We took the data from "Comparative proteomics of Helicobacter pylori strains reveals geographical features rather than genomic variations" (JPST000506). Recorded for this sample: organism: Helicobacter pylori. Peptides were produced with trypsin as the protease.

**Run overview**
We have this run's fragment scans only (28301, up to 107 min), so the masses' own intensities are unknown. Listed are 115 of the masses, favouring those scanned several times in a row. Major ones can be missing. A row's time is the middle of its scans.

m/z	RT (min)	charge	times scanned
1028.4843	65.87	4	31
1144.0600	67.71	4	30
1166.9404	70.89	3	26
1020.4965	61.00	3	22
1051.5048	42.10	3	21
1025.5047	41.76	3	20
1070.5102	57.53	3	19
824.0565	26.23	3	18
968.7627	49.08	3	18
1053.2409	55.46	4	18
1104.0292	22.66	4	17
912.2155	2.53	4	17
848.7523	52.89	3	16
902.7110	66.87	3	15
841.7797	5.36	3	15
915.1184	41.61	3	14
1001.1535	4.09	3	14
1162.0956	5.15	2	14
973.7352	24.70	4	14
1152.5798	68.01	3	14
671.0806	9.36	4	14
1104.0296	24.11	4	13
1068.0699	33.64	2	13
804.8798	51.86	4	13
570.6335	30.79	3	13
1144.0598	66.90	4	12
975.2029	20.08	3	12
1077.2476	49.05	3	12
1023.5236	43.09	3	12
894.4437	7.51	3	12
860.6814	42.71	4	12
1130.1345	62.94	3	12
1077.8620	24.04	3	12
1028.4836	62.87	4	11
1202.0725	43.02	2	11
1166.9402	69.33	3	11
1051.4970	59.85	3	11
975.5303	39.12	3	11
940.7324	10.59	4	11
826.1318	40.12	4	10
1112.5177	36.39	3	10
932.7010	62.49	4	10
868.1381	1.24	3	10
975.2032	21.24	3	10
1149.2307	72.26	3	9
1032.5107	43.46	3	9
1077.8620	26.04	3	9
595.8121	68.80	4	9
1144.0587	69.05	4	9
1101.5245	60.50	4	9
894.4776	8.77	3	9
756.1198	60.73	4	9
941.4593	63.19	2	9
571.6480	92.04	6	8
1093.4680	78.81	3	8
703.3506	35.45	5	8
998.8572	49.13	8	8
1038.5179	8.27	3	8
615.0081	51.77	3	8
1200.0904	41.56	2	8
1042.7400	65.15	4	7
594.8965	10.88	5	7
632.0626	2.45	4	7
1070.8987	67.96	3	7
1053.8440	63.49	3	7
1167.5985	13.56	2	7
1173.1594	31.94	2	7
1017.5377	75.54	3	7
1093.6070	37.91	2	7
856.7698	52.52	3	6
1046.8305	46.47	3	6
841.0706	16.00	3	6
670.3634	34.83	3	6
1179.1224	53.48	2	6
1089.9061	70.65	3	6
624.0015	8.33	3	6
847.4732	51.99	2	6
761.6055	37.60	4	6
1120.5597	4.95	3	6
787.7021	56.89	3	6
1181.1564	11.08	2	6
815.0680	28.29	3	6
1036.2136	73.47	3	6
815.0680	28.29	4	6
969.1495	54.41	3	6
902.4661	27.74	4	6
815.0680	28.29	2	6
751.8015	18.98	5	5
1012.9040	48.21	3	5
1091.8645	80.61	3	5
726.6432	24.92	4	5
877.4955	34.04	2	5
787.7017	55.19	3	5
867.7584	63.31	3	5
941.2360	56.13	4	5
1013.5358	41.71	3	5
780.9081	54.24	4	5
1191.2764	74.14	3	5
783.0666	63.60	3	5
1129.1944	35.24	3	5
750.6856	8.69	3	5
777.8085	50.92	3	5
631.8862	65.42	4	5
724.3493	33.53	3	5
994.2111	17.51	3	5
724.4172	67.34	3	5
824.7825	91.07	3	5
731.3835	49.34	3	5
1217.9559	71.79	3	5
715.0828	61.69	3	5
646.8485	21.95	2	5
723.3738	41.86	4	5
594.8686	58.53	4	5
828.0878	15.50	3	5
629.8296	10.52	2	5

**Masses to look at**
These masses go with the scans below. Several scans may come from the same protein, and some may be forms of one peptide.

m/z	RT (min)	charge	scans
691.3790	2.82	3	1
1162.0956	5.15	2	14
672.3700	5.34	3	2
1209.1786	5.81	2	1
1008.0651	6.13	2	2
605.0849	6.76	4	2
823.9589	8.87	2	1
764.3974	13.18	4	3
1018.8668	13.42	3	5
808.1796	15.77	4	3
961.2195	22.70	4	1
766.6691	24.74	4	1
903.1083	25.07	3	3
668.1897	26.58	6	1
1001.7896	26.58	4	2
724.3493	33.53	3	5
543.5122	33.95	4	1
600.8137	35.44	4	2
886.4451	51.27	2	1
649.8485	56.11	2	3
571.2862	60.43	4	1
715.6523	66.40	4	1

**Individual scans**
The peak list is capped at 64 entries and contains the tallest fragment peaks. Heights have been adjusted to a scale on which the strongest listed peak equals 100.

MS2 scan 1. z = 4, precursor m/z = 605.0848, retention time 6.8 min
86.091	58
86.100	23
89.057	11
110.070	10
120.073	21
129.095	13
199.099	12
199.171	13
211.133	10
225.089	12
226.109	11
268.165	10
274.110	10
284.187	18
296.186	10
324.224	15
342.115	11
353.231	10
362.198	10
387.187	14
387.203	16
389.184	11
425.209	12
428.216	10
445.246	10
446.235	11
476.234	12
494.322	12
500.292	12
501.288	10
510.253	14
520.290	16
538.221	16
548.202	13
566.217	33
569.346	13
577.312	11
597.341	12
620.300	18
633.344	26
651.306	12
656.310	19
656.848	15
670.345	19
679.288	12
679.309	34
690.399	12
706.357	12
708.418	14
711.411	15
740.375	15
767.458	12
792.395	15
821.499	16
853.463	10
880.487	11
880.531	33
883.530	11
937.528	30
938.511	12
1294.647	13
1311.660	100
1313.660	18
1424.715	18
First choice: ILC(cam)LPLIGIIPEDSHIISATNK (fairly high, 90%)
Source protein: Septum site-determining protein MinD (BB468_01745, A0AB36S1R1)
Labelled peaks:
y3 +TNK: 362.198
y6 +ISA: 633.344
y12: 1311.660
y13 +I: 1424.715
b3 +ILC(cam): 387.203
b4 +L: 500.292
b5 +P: 597.341
b8 +LIG: 880.531
y12-NH3: 1294.647
a5: 569.346
LPL internal: 324.224
PEDSH internal: 566.217
imm. H: 110.070

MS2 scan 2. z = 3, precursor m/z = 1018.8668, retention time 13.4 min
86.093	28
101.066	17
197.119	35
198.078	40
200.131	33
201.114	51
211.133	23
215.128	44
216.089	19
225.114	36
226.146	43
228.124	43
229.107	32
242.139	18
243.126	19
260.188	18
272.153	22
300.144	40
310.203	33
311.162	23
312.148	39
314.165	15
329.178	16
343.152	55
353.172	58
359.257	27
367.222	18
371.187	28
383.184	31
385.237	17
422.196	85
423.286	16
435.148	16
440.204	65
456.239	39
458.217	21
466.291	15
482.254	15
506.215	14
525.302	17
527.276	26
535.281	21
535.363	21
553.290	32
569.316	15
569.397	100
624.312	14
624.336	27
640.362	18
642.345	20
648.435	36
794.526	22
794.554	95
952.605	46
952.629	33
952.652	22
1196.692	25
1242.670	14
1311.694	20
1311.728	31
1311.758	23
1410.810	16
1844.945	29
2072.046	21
First choice: ELQSLALDINIFGDDVDEDGVPKPIVIK picked at isotope +2 (low, 45%); alternatively ELQSLALDIN(deam)IFGDDVDEDGVPKPIVIK picked at isotope +1 (very low, 15%)
Source protein: a variant or close relative of Bifunctional DNA-directed RNA polymerase subunit beta-beta' (rpoBC, O25806), if the peptide is right
Labelled peaks (first sequence):
y3 +VIK: 359.257
y5 +PI: 569.397
y7 +PK: 794.554
b3 +ELQ: 371.187
b4 +S: 458.217
b6 +LA: 642.345
b4-H2O: 440.204
b5-H2O: 553.290
b6-H2O: 624.336
imm. L/I: 86.093

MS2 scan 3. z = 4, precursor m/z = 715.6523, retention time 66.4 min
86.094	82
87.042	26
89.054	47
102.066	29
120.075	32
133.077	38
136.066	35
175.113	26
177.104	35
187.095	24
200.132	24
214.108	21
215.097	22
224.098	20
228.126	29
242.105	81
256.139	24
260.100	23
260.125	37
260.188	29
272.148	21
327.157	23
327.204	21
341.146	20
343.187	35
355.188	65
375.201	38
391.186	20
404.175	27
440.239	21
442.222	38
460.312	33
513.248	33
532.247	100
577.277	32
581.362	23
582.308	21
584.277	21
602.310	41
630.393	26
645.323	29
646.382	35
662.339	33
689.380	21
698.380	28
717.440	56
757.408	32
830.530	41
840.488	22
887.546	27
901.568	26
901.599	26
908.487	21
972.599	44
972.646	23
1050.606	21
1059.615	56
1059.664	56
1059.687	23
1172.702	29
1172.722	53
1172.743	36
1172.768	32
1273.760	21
First choice: MAFNLIVKPLIEPSAAIYLQGLTDLK picked at isotope +1 (low, 45%)
Source protein: DUF3971 domain-containing protein (F7218_05790, A0A7K1P0Y6), if the peptide is right
Labelled peaks:
y6: 646.382
b5: 577.277
y7-NH3: 757.408
imm. L/I: 86.094

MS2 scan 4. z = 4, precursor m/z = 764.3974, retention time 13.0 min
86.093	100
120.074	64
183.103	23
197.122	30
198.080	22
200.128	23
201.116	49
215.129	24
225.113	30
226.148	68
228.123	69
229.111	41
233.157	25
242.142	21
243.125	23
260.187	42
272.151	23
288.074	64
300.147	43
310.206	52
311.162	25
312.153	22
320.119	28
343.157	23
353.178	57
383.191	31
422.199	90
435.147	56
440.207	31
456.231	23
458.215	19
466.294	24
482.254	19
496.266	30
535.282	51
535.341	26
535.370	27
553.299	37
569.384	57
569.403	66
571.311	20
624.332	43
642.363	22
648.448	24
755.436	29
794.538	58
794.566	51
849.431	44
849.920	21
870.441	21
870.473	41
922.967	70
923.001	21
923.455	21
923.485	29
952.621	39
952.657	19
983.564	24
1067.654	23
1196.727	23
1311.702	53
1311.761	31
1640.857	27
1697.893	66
First choice: ELQSLALDIN(deam)IFGDDVDEDGVPKPIVIK picked at isotope +1 (very low, 35%); alternatively ELQSLALDINIFGDDVDEDGVPKPIVIK picked at isotope +2 (very low, 25%)
Source protein: a variant or close relative of Bifunctional DNA-directed RNA polymerase subunit beta-beta' (rpoBC, O25806), if the peptide is right
Labelled peaks (first sequence):
y5: 569.403
y7 +PK: 794.538
b5: 571.311
b7 +AL: 755.436
b8 +D: 870.441
b3-H2O: 353.178
b4-H2O: 440.207
b5-H2O: 553.299
b6-H2O: 624.332

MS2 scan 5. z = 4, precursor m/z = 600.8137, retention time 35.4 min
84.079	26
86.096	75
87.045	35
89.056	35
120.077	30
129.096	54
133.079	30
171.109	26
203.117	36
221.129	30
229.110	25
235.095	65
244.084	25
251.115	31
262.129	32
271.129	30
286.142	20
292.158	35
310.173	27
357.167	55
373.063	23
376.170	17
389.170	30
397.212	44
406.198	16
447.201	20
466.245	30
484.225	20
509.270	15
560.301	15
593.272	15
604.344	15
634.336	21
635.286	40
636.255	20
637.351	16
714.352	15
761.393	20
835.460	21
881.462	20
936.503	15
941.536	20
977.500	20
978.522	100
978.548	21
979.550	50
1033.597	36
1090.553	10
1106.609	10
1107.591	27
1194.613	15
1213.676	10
First choice: FMIQDLLGNVYKPLGNLSSYK (fairly high, 90%)
Source protein: Carbon starvation protein A (HK440_06470, A0AAE7ARA8)
Labelled peaks:
y2 +YK: 310.173
y3 +S: 397.212
y8: 881.462
y9 +P: 978.522
y10 +K: 1106.609
b5: 635.286
y14-H2O 2+: 761.393
a2: 251.115
imm. K-NH3: 84.079
imm. L/I: 86.096
imm. F: 120.077

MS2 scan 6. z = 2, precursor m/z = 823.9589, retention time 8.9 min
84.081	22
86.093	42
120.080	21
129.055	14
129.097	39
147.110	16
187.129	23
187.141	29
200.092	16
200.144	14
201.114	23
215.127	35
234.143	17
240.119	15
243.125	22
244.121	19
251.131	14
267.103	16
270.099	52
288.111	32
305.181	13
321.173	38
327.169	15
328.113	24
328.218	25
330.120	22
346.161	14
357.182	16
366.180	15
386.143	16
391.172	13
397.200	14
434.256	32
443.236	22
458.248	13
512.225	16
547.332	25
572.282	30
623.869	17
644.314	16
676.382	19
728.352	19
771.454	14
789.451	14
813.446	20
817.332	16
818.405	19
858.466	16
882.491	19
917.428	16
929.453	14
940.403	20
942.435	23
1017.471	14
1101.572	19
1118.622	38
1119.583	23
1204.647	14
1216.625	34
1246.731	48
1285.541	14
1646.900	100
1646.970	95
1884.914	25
First choice: DTAIKDTIIEILSSK (high, 99%)
Source protein: Flagellar protein FliL (fliL, A0AB37V1A8)
Labelled peaks:
y1 +K: 147.110
y2 +S: 234.143
y3 +S: 321.173
y4 +L: 434.256
y5 +I: 547.332
y6 +E: 676.382
y7 +I: 789.451
y10 +DTI: 1118.622
y11 +K: 1246.731
y11 2+: 623.869
b3 +DTA: 288.111
b6 +IKD: 644.314
b8 +TI: 858.466
y7-H2O: 771.454
y10-NH3: 1101.572
b7-NH3: 728.352
parent: 1646.900
imm. K-NH3: 84.081
imm. L/I: 86.093

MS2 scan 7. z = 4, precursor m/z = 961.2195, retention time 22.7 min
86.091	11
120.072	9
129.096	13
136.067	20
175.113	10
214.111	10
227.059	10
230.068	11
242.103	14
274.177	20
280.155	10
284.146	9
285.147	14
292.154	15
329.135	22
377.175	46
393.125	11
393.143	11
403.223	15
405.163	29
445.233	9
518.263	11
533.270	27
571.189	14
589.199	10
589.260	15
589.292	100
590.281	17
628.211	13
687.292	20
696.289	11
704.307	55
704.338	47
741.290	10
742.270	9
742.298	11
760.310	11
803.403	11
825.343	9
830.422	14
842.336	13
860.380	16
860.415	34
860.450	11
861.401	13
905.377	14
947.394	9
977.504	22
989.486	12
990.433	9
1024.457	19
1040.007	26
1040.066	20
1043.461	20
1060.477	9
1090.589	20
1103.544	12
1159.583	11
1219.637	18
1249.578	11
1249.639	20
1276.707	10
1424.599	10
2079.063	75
First choice: EDENTGITSLVVNDYIPSGYKPSLFLEGVDGEEVR (fairly high, 90%)
Source protein: a variant or close relative of Bifunctional DNA-directed RNA polymerase subunit beta-beta' (rpoBC, O25806)
Labelled peaks:
y3 +EVR: 403.223
y5 +GE: 589.292
y7 +VD: 803.403
y8 +G: 860.415
y19: 2079.063
y19 2+: 1040.007
b5: 589.199
b8 +GIT: 860.380
b9 +S: 947.394
b10 +L: 1060.477
y6-NH3: 687.292
b5-H2O: 571.189
b6-H2O: 628.211
b7-H2O: 741.290
b7-NH3: 742.298
b8-H2O: 842.336
b10-NH3: 1043.461
PSGYK internal: 533.270

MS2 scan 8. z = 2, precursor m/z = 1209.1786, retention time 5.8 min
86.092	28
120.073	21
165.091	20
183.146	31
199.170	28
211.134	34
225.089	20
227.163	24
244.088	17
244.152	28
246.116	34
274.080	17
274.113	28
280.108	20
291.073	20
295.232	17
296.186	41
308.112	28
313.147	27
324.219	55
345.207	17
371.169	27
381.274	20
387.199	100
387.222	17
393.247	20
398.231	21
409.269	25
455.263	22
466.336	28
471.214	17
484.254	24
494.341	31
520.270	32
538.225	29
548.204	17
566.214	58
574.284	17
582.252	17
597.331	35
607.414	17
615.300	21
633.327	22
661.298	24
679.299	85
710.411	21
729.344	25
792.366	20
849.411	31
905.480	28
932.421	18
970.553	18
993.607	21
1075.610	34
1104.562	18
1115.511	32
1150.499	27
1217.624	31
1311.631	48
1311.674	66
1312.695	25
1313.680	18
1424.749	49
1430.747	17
Same neutral mass as scan 1, at another charge. Recurring here: scan 1's b3, b5 and y12.
First choice: ILC(cam)LPLIGIIPEDSHIISATNK (low, 60%)
Source protein: Septum site-determining protein MinD (BB468_01745, A0AB36S1R1), if the peptide is right
Labelled peaks:
y5: 520.270
y12: 1311.674
y13 +I: 1424.749
b3 +ILC(cam): 387.199
b5 +LP: 597.331
b6 +L: 710.411
b9 +IGI: 993.607

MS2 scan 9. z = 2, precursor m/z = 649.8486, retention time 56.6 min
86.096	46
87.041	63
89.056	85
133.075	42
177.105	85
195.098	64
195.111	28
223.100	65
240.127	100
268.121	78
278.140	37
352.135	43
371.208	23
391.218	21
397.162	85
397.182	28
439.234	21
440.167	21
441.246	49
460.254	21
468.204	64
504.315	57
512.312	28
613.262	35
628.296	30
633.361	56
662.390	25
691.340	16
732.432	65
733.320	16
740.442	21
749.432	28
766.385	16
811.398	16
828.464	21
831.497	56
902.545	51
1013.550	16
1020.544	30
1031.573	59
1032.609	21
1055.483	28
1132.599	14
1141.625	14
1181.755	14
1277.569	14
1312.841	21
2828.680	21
First choice: not identified

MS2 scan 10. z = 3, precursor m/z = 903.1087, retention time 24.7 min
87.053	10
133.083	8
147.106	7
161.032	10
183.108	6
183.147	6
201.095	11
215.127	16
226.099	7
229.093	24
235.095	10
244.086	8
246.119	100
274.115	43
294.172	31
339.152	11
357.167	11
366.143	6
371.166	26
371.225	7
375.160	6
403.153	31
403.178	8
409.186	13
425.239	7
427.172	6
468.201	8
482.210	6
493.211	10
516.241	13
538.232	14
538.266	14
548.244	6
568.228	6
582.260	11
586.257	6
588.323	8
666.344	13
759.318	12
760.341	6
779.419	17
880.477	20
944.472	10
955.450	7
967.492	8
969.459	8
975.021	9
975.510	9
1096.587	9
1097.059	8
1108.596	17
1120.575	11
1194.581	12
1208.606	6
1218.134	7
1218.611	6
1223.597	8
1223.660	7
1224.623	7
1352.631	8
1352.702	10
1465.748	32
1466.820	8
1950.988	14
First choice: C(cam)IELNEPIC(cam)ILEDDITLKEDFK (fairly high, 90%)
Source protein: a variant or close relative of Lipooligosaccharide 5G8 epitope biosynthesis-associated protein (Lex2B) (BCM300_00871, A0A238GVD3)
Labelled peaks:
y2 +FK: 294.172
y5 +KED: 666.344
y6 +L: 779.419
y7 +T: 880.477
y9 +DI: 1108.596
y10 +D: 1223.597
y11 +E: 1352.631
y12 +L: 1465.748
b2 +C(cam)I: 274.115
b3 +E: 403.153
b4 +L: 516.241
b6 +NE: 759.318
b8 +PI: 969.459
y20-H2O 2+: 1208.606
a3: 375.160
imm. N: 87.053

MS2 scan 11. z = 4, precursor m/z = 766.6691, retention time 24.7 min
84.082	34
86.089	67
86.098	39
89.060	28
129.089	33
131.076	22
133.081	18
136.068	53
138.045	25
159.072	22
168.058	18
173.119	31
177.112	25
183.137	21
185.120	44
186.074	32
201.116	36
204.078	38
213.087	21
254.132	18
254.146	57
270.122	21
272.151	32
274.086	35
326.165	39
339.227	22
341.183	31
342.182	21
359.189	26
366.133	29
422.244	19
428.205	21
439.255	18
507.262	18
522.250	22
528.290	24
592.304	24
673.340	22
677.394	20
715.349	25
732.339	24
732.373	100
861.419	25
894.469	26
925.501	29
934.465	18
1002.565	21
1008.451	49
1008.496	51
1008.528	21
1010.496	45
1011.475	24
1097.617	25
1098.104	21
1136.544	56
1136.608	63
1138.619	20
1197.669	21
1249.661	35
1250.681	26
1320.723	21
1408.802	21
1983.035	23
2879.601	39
First choice: LASLSASIKPLDLYALSAIKFEPISMER (fairly high, 90%)
Source protein: 1-deoxy-D-xylulose 5-phosphate reductoisomerase (dxr, P56139)
Labelled peaks:
y6: 732.373
y7 +E: 861.419
y8 +F: 1008.496
y10 +IK: 1249.661
y11 +A: 1320.723
y17: 1983.035
y26: 2879.601
y6-NH3: 715.349
y16-H2O 2+: 925.501
b3-H2O: 254.146
PLDL internal: 439.255
imm. K-NH3: 84.082
imm. L/I: 86.098

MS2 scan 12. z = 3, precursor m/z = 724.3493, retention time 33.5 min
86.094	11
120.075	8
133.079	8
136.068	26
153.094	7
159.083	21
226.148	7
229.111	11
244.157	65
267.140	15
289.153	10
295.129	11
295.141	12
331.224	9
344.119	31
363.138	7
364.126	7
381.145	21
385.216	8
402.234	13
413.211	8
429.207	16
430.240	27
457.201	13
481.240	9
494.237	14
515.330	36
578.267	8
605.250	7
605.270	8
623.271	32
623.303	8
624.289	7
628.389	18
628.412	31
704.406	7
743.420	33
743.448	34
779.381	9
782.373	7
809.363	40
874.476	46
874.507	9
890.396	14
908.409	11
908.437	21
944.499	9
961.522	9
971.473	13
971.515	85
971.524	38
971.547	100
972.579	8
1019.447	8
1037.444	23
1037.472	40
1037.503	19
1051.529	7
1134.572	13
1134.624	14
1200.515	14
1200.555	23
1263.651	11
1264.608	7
First choice: ENHLEWVEYPMDILLNR (low, 50%); alternatively ENHLEWVEYPMDILINR (low, 50%)
Source protein: Bifunctional DNA-directed RNA polymerase subunit beta-beta' (rpoBC, O25806)
Labelled peaks (first sequence):
y4: 515.330
y5 +I: 628.412
y6 +D: 743.448
y7 +M: 874.476
y8 +P: 971.524
y10 +EY: 1263.651
b3 +ENH: 381.145
b4 +L: 494.237
b5 +E: 623.271
b6 +W: 809.363
b7 +V: 908.437
b8 +E: 1037.472
b9 +Y: 1200.515
y3-NH3: 385.216
b3-H2O: 363.138
b3-NH3: 364.126
b5-H2O: 605.270
b8-H2O: 1019.447
imm. L/I: 86.094

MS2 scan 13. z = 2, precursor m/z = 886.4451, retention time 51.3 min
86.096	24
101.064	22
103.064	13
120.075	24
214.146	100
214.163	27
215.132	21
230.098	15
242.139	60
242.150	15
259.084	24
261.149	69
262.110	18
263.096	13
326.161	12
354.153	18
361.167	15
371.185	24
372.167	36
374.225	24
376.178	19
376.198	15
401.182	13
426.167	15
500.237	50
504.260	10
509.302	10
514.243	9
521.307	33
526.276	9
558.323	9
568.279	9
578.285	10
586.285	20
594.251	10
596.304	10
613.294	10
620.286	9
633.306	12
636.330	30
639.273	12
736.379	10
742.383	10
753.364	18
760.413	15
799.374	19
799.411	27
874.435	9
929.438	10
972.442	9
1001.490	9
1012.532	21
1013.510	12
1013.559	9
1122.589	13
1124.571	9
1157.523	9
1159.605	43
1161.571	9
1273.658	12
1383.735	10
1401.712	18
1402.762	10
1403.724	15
First choice: (cam)-ALEELFNVYDFLNK (medium, 75%)
Source protein: Methionine--tRNA ligase (metG, A0ABD7CCK1), if the peptide is right
Labelled peaks:
y4: 521.307
y5 +D: 636.330
y6 +Y: 799.411
y11: 1401.712
b2 +(cam)-AL: 242.150
b3 +E: 371.185
b4 +E: 500.237
b7 +LFN: 874.435
b6-H2O: 742.383
imm. L/I: 86.096

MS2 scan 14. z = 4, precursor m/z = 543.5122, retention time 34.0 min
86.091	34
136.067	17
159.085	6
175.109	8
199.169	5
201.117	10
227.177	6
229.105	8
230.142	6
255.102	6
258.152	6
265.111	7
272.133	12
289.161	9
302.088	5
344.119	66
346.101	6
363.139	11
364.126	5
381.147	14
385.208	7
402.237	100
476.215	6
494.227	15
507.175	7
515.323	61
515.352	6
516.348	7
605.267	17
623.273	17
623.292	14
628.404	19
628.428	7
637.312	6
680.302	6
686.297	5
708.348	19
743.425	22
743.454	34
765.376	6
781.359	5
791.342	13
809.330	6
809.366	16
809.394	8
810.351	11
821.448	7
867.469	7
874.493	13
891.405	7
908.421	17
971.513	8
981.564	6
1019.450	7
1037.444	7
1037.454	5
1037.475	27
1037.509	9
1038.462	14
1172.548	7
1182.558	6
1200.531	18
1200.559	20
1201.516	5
First choice: ENHLEWVEYPMDILLNR (low, 50%); alternatively ENHLEWVEYPMDILINR (low, 50%)
Source protein: Bifunctional DNA-directed RNA polymerase subunit beta-beta' (rpoBC, O25806)
Labelled peaks (first sequence):
y2 +NR: 289.161
y4 +LL: 515.323
y5 +I: 628.404
y6 +D: 743.454
y7 +M: 874.493
b3 +ENH: 381.147
b4 +L: 494.227
b5 +E: 623.273
b6 +W: 809.366
b7 +V: 908.421
b8 +E: 1037.475
b9 +Y: 1200.531
y2-NH3: 272.133
b3-H2O: 363.139
b3-NH3: 364.126
b5-H2O: 605.267
b6-H2O: 791.342
b7-NH3: 891.405
b8-H2O: 1019.450
a6: 781.359

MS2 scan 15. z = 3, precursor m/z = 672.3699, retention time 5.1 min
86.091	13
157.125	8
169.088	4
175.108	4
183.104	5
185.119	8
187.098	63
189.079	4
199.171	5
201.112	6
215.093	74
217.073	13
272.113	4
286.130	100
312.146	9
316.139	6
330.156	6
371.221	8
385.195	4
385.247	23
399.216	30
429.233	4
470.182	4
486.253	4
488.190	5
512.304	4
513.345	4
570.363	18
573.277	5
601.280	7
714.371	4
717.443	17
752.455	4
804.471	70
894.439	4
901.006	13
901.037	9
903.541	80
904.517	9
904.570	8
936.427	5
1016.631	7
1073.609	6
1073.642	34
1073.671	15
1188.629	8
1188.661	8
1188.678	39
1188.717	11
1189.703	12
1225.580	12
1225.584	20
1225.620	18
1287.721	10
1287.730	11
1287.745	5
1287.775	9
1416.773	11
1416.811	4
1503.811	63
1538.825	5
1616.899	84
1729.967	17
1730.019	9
First choice: DVAILSEVDGIVSFGKPIR (high, 99%)
Source protein: Bifunctional DNA-directed RNA polymerase subunit beta-beta' (rpoBC, O25806)
Labelled peaks:
y4: 513.345
y5 +G: 570.363
y6 +F: 717.443
y7 +S: 804.471
y8 +V: 903.541
y9 +I: 1016.631
y10 +G: 1073.642
y11 +D: 1188.678
y12 +V: 1287.745
y13 +E: 1416.773
y14 +S: 1503.811
y15 +L: 1616.899
y16 +I: 1729.967
y17 2+ +A: 901.006
b4: 399.216
b5 +L: 512.304
LSEV internal: 429.233
Likely interfering peptide: LKEDAESYLGESVTEAVITVPAYFNDSQRK (5+), giving b4 486.253, y7 894.439, b8 936.427, y10 1225.584

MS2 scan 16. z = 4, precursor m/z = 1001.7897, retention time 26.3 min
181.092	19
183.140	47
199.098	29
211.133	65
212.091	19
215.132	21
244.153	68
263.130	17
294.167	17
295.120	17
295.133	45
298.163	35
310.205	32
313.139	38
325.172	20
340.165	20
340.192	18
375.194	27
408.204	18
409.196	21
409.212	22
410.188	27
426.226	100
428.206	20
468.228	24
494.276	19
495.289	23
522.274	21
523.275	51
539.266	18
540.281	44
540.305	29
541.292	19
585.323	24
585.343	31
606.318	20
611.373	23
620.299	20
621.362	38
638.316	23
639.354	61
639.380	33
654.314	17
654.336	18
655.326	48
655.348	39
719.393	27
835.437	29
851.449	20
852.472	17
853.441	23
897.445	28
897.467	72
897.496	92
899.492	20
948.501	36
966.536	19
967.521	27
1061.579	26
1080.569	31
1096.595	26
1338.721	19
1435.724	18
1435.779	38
First choice: ELSPLVPATGTLNPTLNPTLNPTLNPLEQAPTNPLMPK (low, 60%)
Source protein: a variant or close relative of Protein-export membrane protein SecG (AA973_05685, A0A1A9H9M8), if the peptide is right
Labelled peaks:
y5: 585.343
y8 +PTN: 897.496
y10 +QA: 1096.595
y12 +LE: 1338.721
y13 +P: 1435.779
b5: 540.305
b6 +V: 639.380
y10-NH3 2+: 540.281
b4-H2O: 409.212
b6-H2O: 621.362

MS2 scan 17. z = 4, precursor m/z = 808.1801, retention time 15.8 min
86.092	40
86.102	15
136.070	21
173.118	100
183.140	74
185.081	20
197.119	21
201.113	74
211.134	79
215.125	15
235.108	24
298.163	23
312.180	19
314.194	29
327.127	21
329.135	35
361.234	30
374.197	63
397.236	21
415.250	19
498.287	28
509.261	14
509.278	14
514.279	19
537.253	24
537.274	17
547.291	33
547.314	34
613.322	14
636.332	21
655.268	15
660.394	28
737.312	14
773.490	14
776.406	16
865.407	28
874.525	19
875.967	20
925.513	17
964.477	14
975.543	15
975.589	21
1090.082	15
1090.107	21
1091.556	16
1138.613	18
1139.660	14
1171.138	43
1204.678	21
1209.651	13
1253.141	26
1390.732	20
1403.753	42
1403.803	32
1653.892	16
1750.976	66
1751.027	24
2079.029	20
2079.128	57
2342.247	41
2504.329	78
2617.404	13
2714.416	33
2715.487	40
First choice: SLITTPIYYVNDVPHIGHAYTTLIADTLK (high, 99%)
Source protein: Methionine--tRNA ligase (metG, A0ABD7CCK1)
Labelled peaks:
y5: 547.314
y6 +I: 660.394
y7 +L: 773.490
y8 +T: 874.525
y9 +T: 975.589
y10 +Y: 1138.613
y11 +A: 1209.651
y13 +GH: 1403.753
y15 +HI: 1653.892
y16 +P: 1750.976
y16 2+: 875.967
y17 2+ +V: 925.513
y19 +ND: 2079.128
y22 +YYV: 2504.329
y23 +I: 2617.404
y24 +P: 2714.416
b4: 415.250
b5-H2O: 498.287
PIYY internal: 537.274
PHIGHA internal: 613.322

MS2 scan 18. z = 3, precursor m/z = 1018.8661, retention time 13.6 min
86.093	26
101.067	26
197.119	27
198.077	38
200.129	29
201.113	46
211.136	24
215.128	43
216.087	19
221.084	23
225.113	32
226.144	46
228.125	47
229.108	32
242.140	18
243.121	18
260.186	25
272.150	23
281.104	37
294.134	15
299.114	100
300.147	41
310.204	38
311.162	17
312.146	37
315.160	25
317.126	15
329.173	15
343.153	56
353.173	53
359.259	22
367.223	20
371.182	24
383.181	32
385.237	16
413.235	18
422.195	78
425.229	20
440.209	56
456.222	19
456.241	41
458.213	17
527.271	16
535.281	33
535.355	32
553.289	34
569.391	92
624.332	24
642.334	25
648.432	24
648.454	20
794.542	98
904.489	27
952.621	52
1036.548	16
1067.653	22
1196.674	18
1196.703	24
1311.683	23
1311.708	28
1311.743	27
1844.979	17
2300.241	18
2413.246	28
First choice: ELQSLALDINIFGDDVDEDGVPKPIVIK picked at isotope +2 (low, 45%); alternatively ELQSLALDIN(deam)IFGDDVDEDGVPKPIVIK picked at isotope +1 (very low, 15%)
Source protein: a variant or close relative of Bifunctional DNA-directed RNA polymerase subunit beta-beta' (rpoBC, O25806), if the peptide is right
Labelled peaks (first sequence):
y3 +VIK: 359.259
y5 +PI: 569.391
y7 +PK: 794.542
b6: 642.334
b4-H2O: 440.209
b5-H2O: 553.289
b6-H2O: 624.332

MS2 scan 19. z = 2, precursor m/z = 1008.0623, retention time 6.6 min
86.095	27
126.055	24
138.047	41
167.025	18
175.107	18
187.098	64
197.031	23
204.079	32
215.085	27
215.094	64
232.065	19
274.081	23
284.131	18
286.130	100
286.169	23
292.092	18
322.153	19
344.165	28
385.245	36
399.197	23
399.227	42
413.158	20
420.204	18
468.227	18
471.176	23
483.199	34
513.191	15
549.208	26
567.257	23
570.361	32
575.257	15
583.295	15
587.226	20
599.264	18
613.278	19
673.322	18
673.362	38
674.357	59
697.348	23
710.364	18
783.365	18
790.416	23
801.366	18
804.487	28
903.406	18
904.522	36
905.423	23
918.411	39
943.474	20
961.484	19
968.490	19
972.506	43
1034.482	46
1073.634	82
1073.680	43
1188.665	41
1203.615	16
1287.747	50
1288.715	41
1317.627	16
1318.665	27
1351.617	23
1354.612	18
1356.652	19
Same neutral mass as scan 15, at another charge. Recurring here: that scan's b4, y5, y7, y10, y11 and y12.
First choice: DVAILSEVDGIVSFGKPIR (fairly high, 90%)
Source protein: Bifunctional DNA-directed RNA polymerase subunit beta-beta' (rpoBC, O25806)
Labelled peaks:
y5: 570.361
y7 +SF: 804.487
y10 +GIV: 1073.634
y11 +D: 1188.665
y12 +V: 1287.747
b4: 399.227
b7-H2O: 710.364
imm. L/I: 86.095

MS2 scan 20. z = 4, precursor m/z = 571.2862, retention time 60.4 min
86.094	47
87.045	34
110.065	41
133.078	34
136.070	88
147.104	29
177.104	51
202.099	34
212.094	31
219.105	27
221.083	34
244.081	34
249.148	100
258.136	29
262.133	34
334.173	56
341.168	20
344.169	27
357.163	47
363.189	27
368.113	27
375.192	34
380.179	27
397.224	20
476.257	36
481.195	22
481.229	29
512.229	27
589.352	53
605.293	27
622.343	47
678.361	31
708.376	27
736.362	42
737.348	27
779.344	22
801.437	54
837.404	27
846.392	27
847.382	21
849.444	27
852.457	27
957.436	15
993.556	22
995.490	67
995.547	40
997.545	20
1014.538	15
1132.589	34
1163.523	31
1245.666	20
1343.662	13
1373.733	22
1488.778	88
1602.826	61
First choice: LYGM(ox)VTLDQIHEIMQTFVK (low, 60%)
Source protein: 3-dehydroquinate dehydratase (aroQ, Q48255), if the peptide is right
Labelled peaks:
y8: 995.547
y9 +H: 1132.589
y10 +I: 1245.666
y11 +Q: 1373.733
y12 +D: 1488.778
y13 2+ +L: 801.437
b3 +LYG: 334.173
y6-NH3: 736.362
y7-NH3: 849.444
y11-H2O 2+: 678.361
QTFV internal: 476.257
imm. L/I: 86.094

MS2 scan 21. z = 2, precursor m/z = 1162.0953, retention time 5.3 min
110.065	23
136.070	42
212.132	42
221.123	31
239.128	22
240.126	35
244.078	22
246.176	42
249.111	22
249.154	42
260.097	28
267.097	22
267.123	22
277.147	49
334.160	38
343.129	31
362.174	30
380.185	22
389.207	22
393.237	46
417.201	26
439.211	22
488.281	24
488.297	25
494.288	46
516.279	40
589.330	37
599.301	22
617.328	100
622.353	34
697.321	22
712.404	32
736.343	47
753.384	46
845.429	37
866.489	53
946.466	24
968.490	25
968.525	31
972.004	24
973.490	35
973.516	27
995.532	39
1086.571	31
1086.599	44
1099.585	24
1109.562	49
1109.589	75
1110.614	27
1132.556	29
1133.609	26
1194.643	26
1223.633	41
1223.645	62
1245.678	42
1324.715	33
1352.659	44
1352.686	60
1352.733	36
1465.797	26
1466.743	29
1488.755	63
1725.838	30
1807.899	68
First choice: LYGM(cam)VTLDQIHEIMQTFVK (very low, 20%); alternatively (cam)-LYGMVTLDQIHEIMQTFVK (very low, 10%)
Source protein: 3-dehydroquinate dehydratase (aroQ, Q48255), if the peptide is right
Labelled peaks (first sequence):
y2 +VK: 246.176
y4 +TF: 494.288
y5 +Q: 622.353
y6 +M: 753.384
y7 +I: 866.489
y8 +E: 995.532
y10 +IH: 1245.678
y12 +DQ: 1488.755

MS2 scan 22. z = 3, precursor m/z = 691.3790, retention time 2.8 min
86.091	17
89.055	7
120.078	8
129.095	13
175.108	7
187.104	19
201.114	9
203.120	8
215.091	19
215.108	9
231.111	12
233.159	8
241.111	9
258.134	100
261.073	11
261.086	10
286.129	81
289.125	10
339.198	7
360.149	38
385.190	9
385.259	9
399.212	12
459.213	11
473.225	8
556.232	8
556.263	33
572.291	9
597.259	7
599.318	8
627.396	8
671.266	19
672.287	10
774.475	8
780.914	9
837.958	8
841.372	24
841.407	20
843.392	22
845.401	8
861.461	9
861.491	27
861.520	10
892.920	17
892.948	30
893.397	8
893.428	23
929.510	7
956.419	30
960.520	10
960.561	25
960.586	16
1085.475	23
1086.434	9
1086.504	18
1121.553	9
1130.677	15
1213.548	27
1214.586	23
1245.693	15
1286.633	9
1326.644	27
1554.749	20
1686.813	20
First choice: DVAILSEVDGIVSFGK(cam)PIR (low, 40%)
Source protein: Bifunctional DNA-directed RNA polymerase subunit beta-beta' (rpoBC, O25806), if the peptide is right
Labelled peaks:
y3 +PIR: 385.259
y5 +GK(cam): 627.396
y6 +F: 774.475
y7 +S: 861.491
y8 +V: 960.561
y10 +GI: 1130.677
y11 +D: 1245.693
y14 2+ +SEV: 780.914
y17 2+ +AIL: 929.510
a2: 187.104
imm. F: 120.078

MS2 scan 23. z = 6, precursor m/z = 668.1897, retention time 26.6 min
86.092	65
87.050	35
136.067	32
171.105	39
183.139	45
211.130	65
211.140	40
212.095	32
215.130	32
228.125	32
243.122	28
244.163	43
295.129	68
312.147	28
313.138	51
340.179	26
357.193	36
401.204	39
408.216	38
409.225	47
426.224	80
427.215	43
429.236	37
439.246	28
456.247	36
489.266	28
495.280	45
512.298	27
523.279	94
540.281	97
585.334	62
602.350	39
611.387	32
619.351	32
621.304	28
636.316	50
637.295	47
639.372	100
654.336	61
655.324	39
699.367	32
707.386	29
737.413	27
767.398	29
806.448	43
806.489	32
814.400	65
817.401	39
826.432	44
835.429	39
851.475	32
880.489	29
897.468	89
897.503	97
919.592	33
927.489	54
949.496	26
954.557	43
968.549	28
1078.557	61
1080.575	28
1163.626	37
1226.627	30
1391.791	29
First choice: ELSPLVPATGTLNPTLNPTLNPTLNPLEQAPTNPLMPK (low, 60%)
Source protein: a variant or close relative of Protein-export membrane protein SecG (AA973_05685, A0A1A9H9M8), if the peptide is right
Labelled peaks:
y2 +PK: 244.163
y5 +PLM: 585.334
y6 +N: 699.367
y8 +PT: 897.503
b4: 427.215
b6 +LV: 639.372
y3-H2O: 357.193
y10-H2O: 1078.557
y10-NH3 2+: 540.281
b3-H2O: 312.147

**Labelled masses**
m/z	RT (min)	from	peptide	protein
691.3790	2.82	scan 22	DVAILSEVDGIVSFGK(cam)PIR (only a guess)	rpoBC, if the peptide is right
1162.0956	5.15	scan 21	LYGM(cam)VTLDQIHEIMQTFVK (only a guess)	aroQ, if the peptide is right
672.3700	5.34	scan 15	DVAILSEVDGIVSFGKPIR	rpoBC
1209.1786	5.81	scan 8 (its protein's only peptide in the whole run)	ILC(cam)LPLIGIIPEDSHIISATNK (uncertain)	Septum site-determining protein MinD (A0AB36S1R1), if the peptide is right (rests on one peptide)
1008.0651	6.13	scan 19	DVAILSEVDGIVSFGKPIR	rpoBC
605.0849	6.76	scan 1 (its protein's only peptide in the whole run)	ILC(cam)LPLIGIIPEDSHIISATNK	Septum site-determining protein MinD (A0AB36S1R1) (rests on one peptide)
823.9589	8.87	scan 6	DTAIKDTIIEILSSK	fliL
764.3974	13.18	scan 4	ELQSLALDIN(deam)IFGDDVDEDGVPKPIVIK picked at isotope +1 (only a guess)	a variant or close relative of rpoBC, if the peptide is right
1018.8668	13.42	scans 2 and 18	ELQSLALDINIFGDDVDEDGVPKPIVIK picked at isotope +2 (only a guess)	a variant or close relative of rpoBC, if the peptide is right
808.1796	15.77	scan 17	SLITTPIYYVNDVPHIGHAYTTLIADTLK	metG
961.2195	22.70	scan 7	EDENTGITSLVVNDYIPSGYKPSLFLEGVDGEEVR	a variant or close relative of rpoBC
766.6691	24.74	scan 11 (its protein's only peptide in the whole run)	LASLSASIKPLDLYALSAIKFEPISMER	dxr (rests on one peptide)
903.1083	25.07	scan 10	C(cam)IELNEPIC(cam)ILEDDITLKEDFK	a variant or close relative of Lipooligosaccharide 5G8 epitope biosynthesis-associated protein (Lex2B) (A0A238GVD3)
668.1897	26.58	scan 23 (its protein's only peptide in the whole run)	ELSPLVPATGTLNPTLNPTLNPTLNPLEQAPTNPLMPK (uncertain)	a variant or close relative of Protein-export membrane protein SecG (A0A1A9H9M8), if the peptide is right (rests on one peptide)
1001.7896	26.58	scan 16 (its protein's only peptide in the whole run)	ELSPLVPATGTLNPTLNPTLNPTLNPLEQAPTNPLMPK (uncertain)	a variant or close relative of Protein-export membrane protein SecG (A0A1A9H9M8), if the peptide is right (rests on one peptide)
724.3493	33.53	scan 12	ENHLEWVEYPMDILLNR (I or L uncertain)	rpoBC
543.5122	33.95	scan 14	ENHLEWVEYPMDILLNR (I or L uncertain)	rpoBC
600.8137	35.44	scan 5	FMIQDLLGNVYKPLGNLSSYK	Carbon starvation protein A (A0AAE7ARA8)
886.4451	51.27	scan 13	(cam)-ALEELFNVYDFLNK (uncertain)	metG, if the peptide is right
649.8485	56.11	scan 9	unknown	-
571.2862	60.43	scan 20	LYGM(ox)VTLDQIHEIMQTFVK (uncertain)	aroQ, if the peptide is right
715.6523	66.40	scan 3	MAFNLIVKPLIEPSAAIYLQGLTDLK picked at isotope +1 (only a guess)	DUF3971 domain-containing protein (A0A7K1P0Y6), if the peptide is right

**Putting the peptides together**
- Scans 7, 12, 14, 15 and 19: 3 peptides of Bifunctional DNA-directed RNA polymerase subunit beta-beta' (rpoBC, O25806) or of its close relatives. Scans 2, 4, 18 and 22 may belong here too.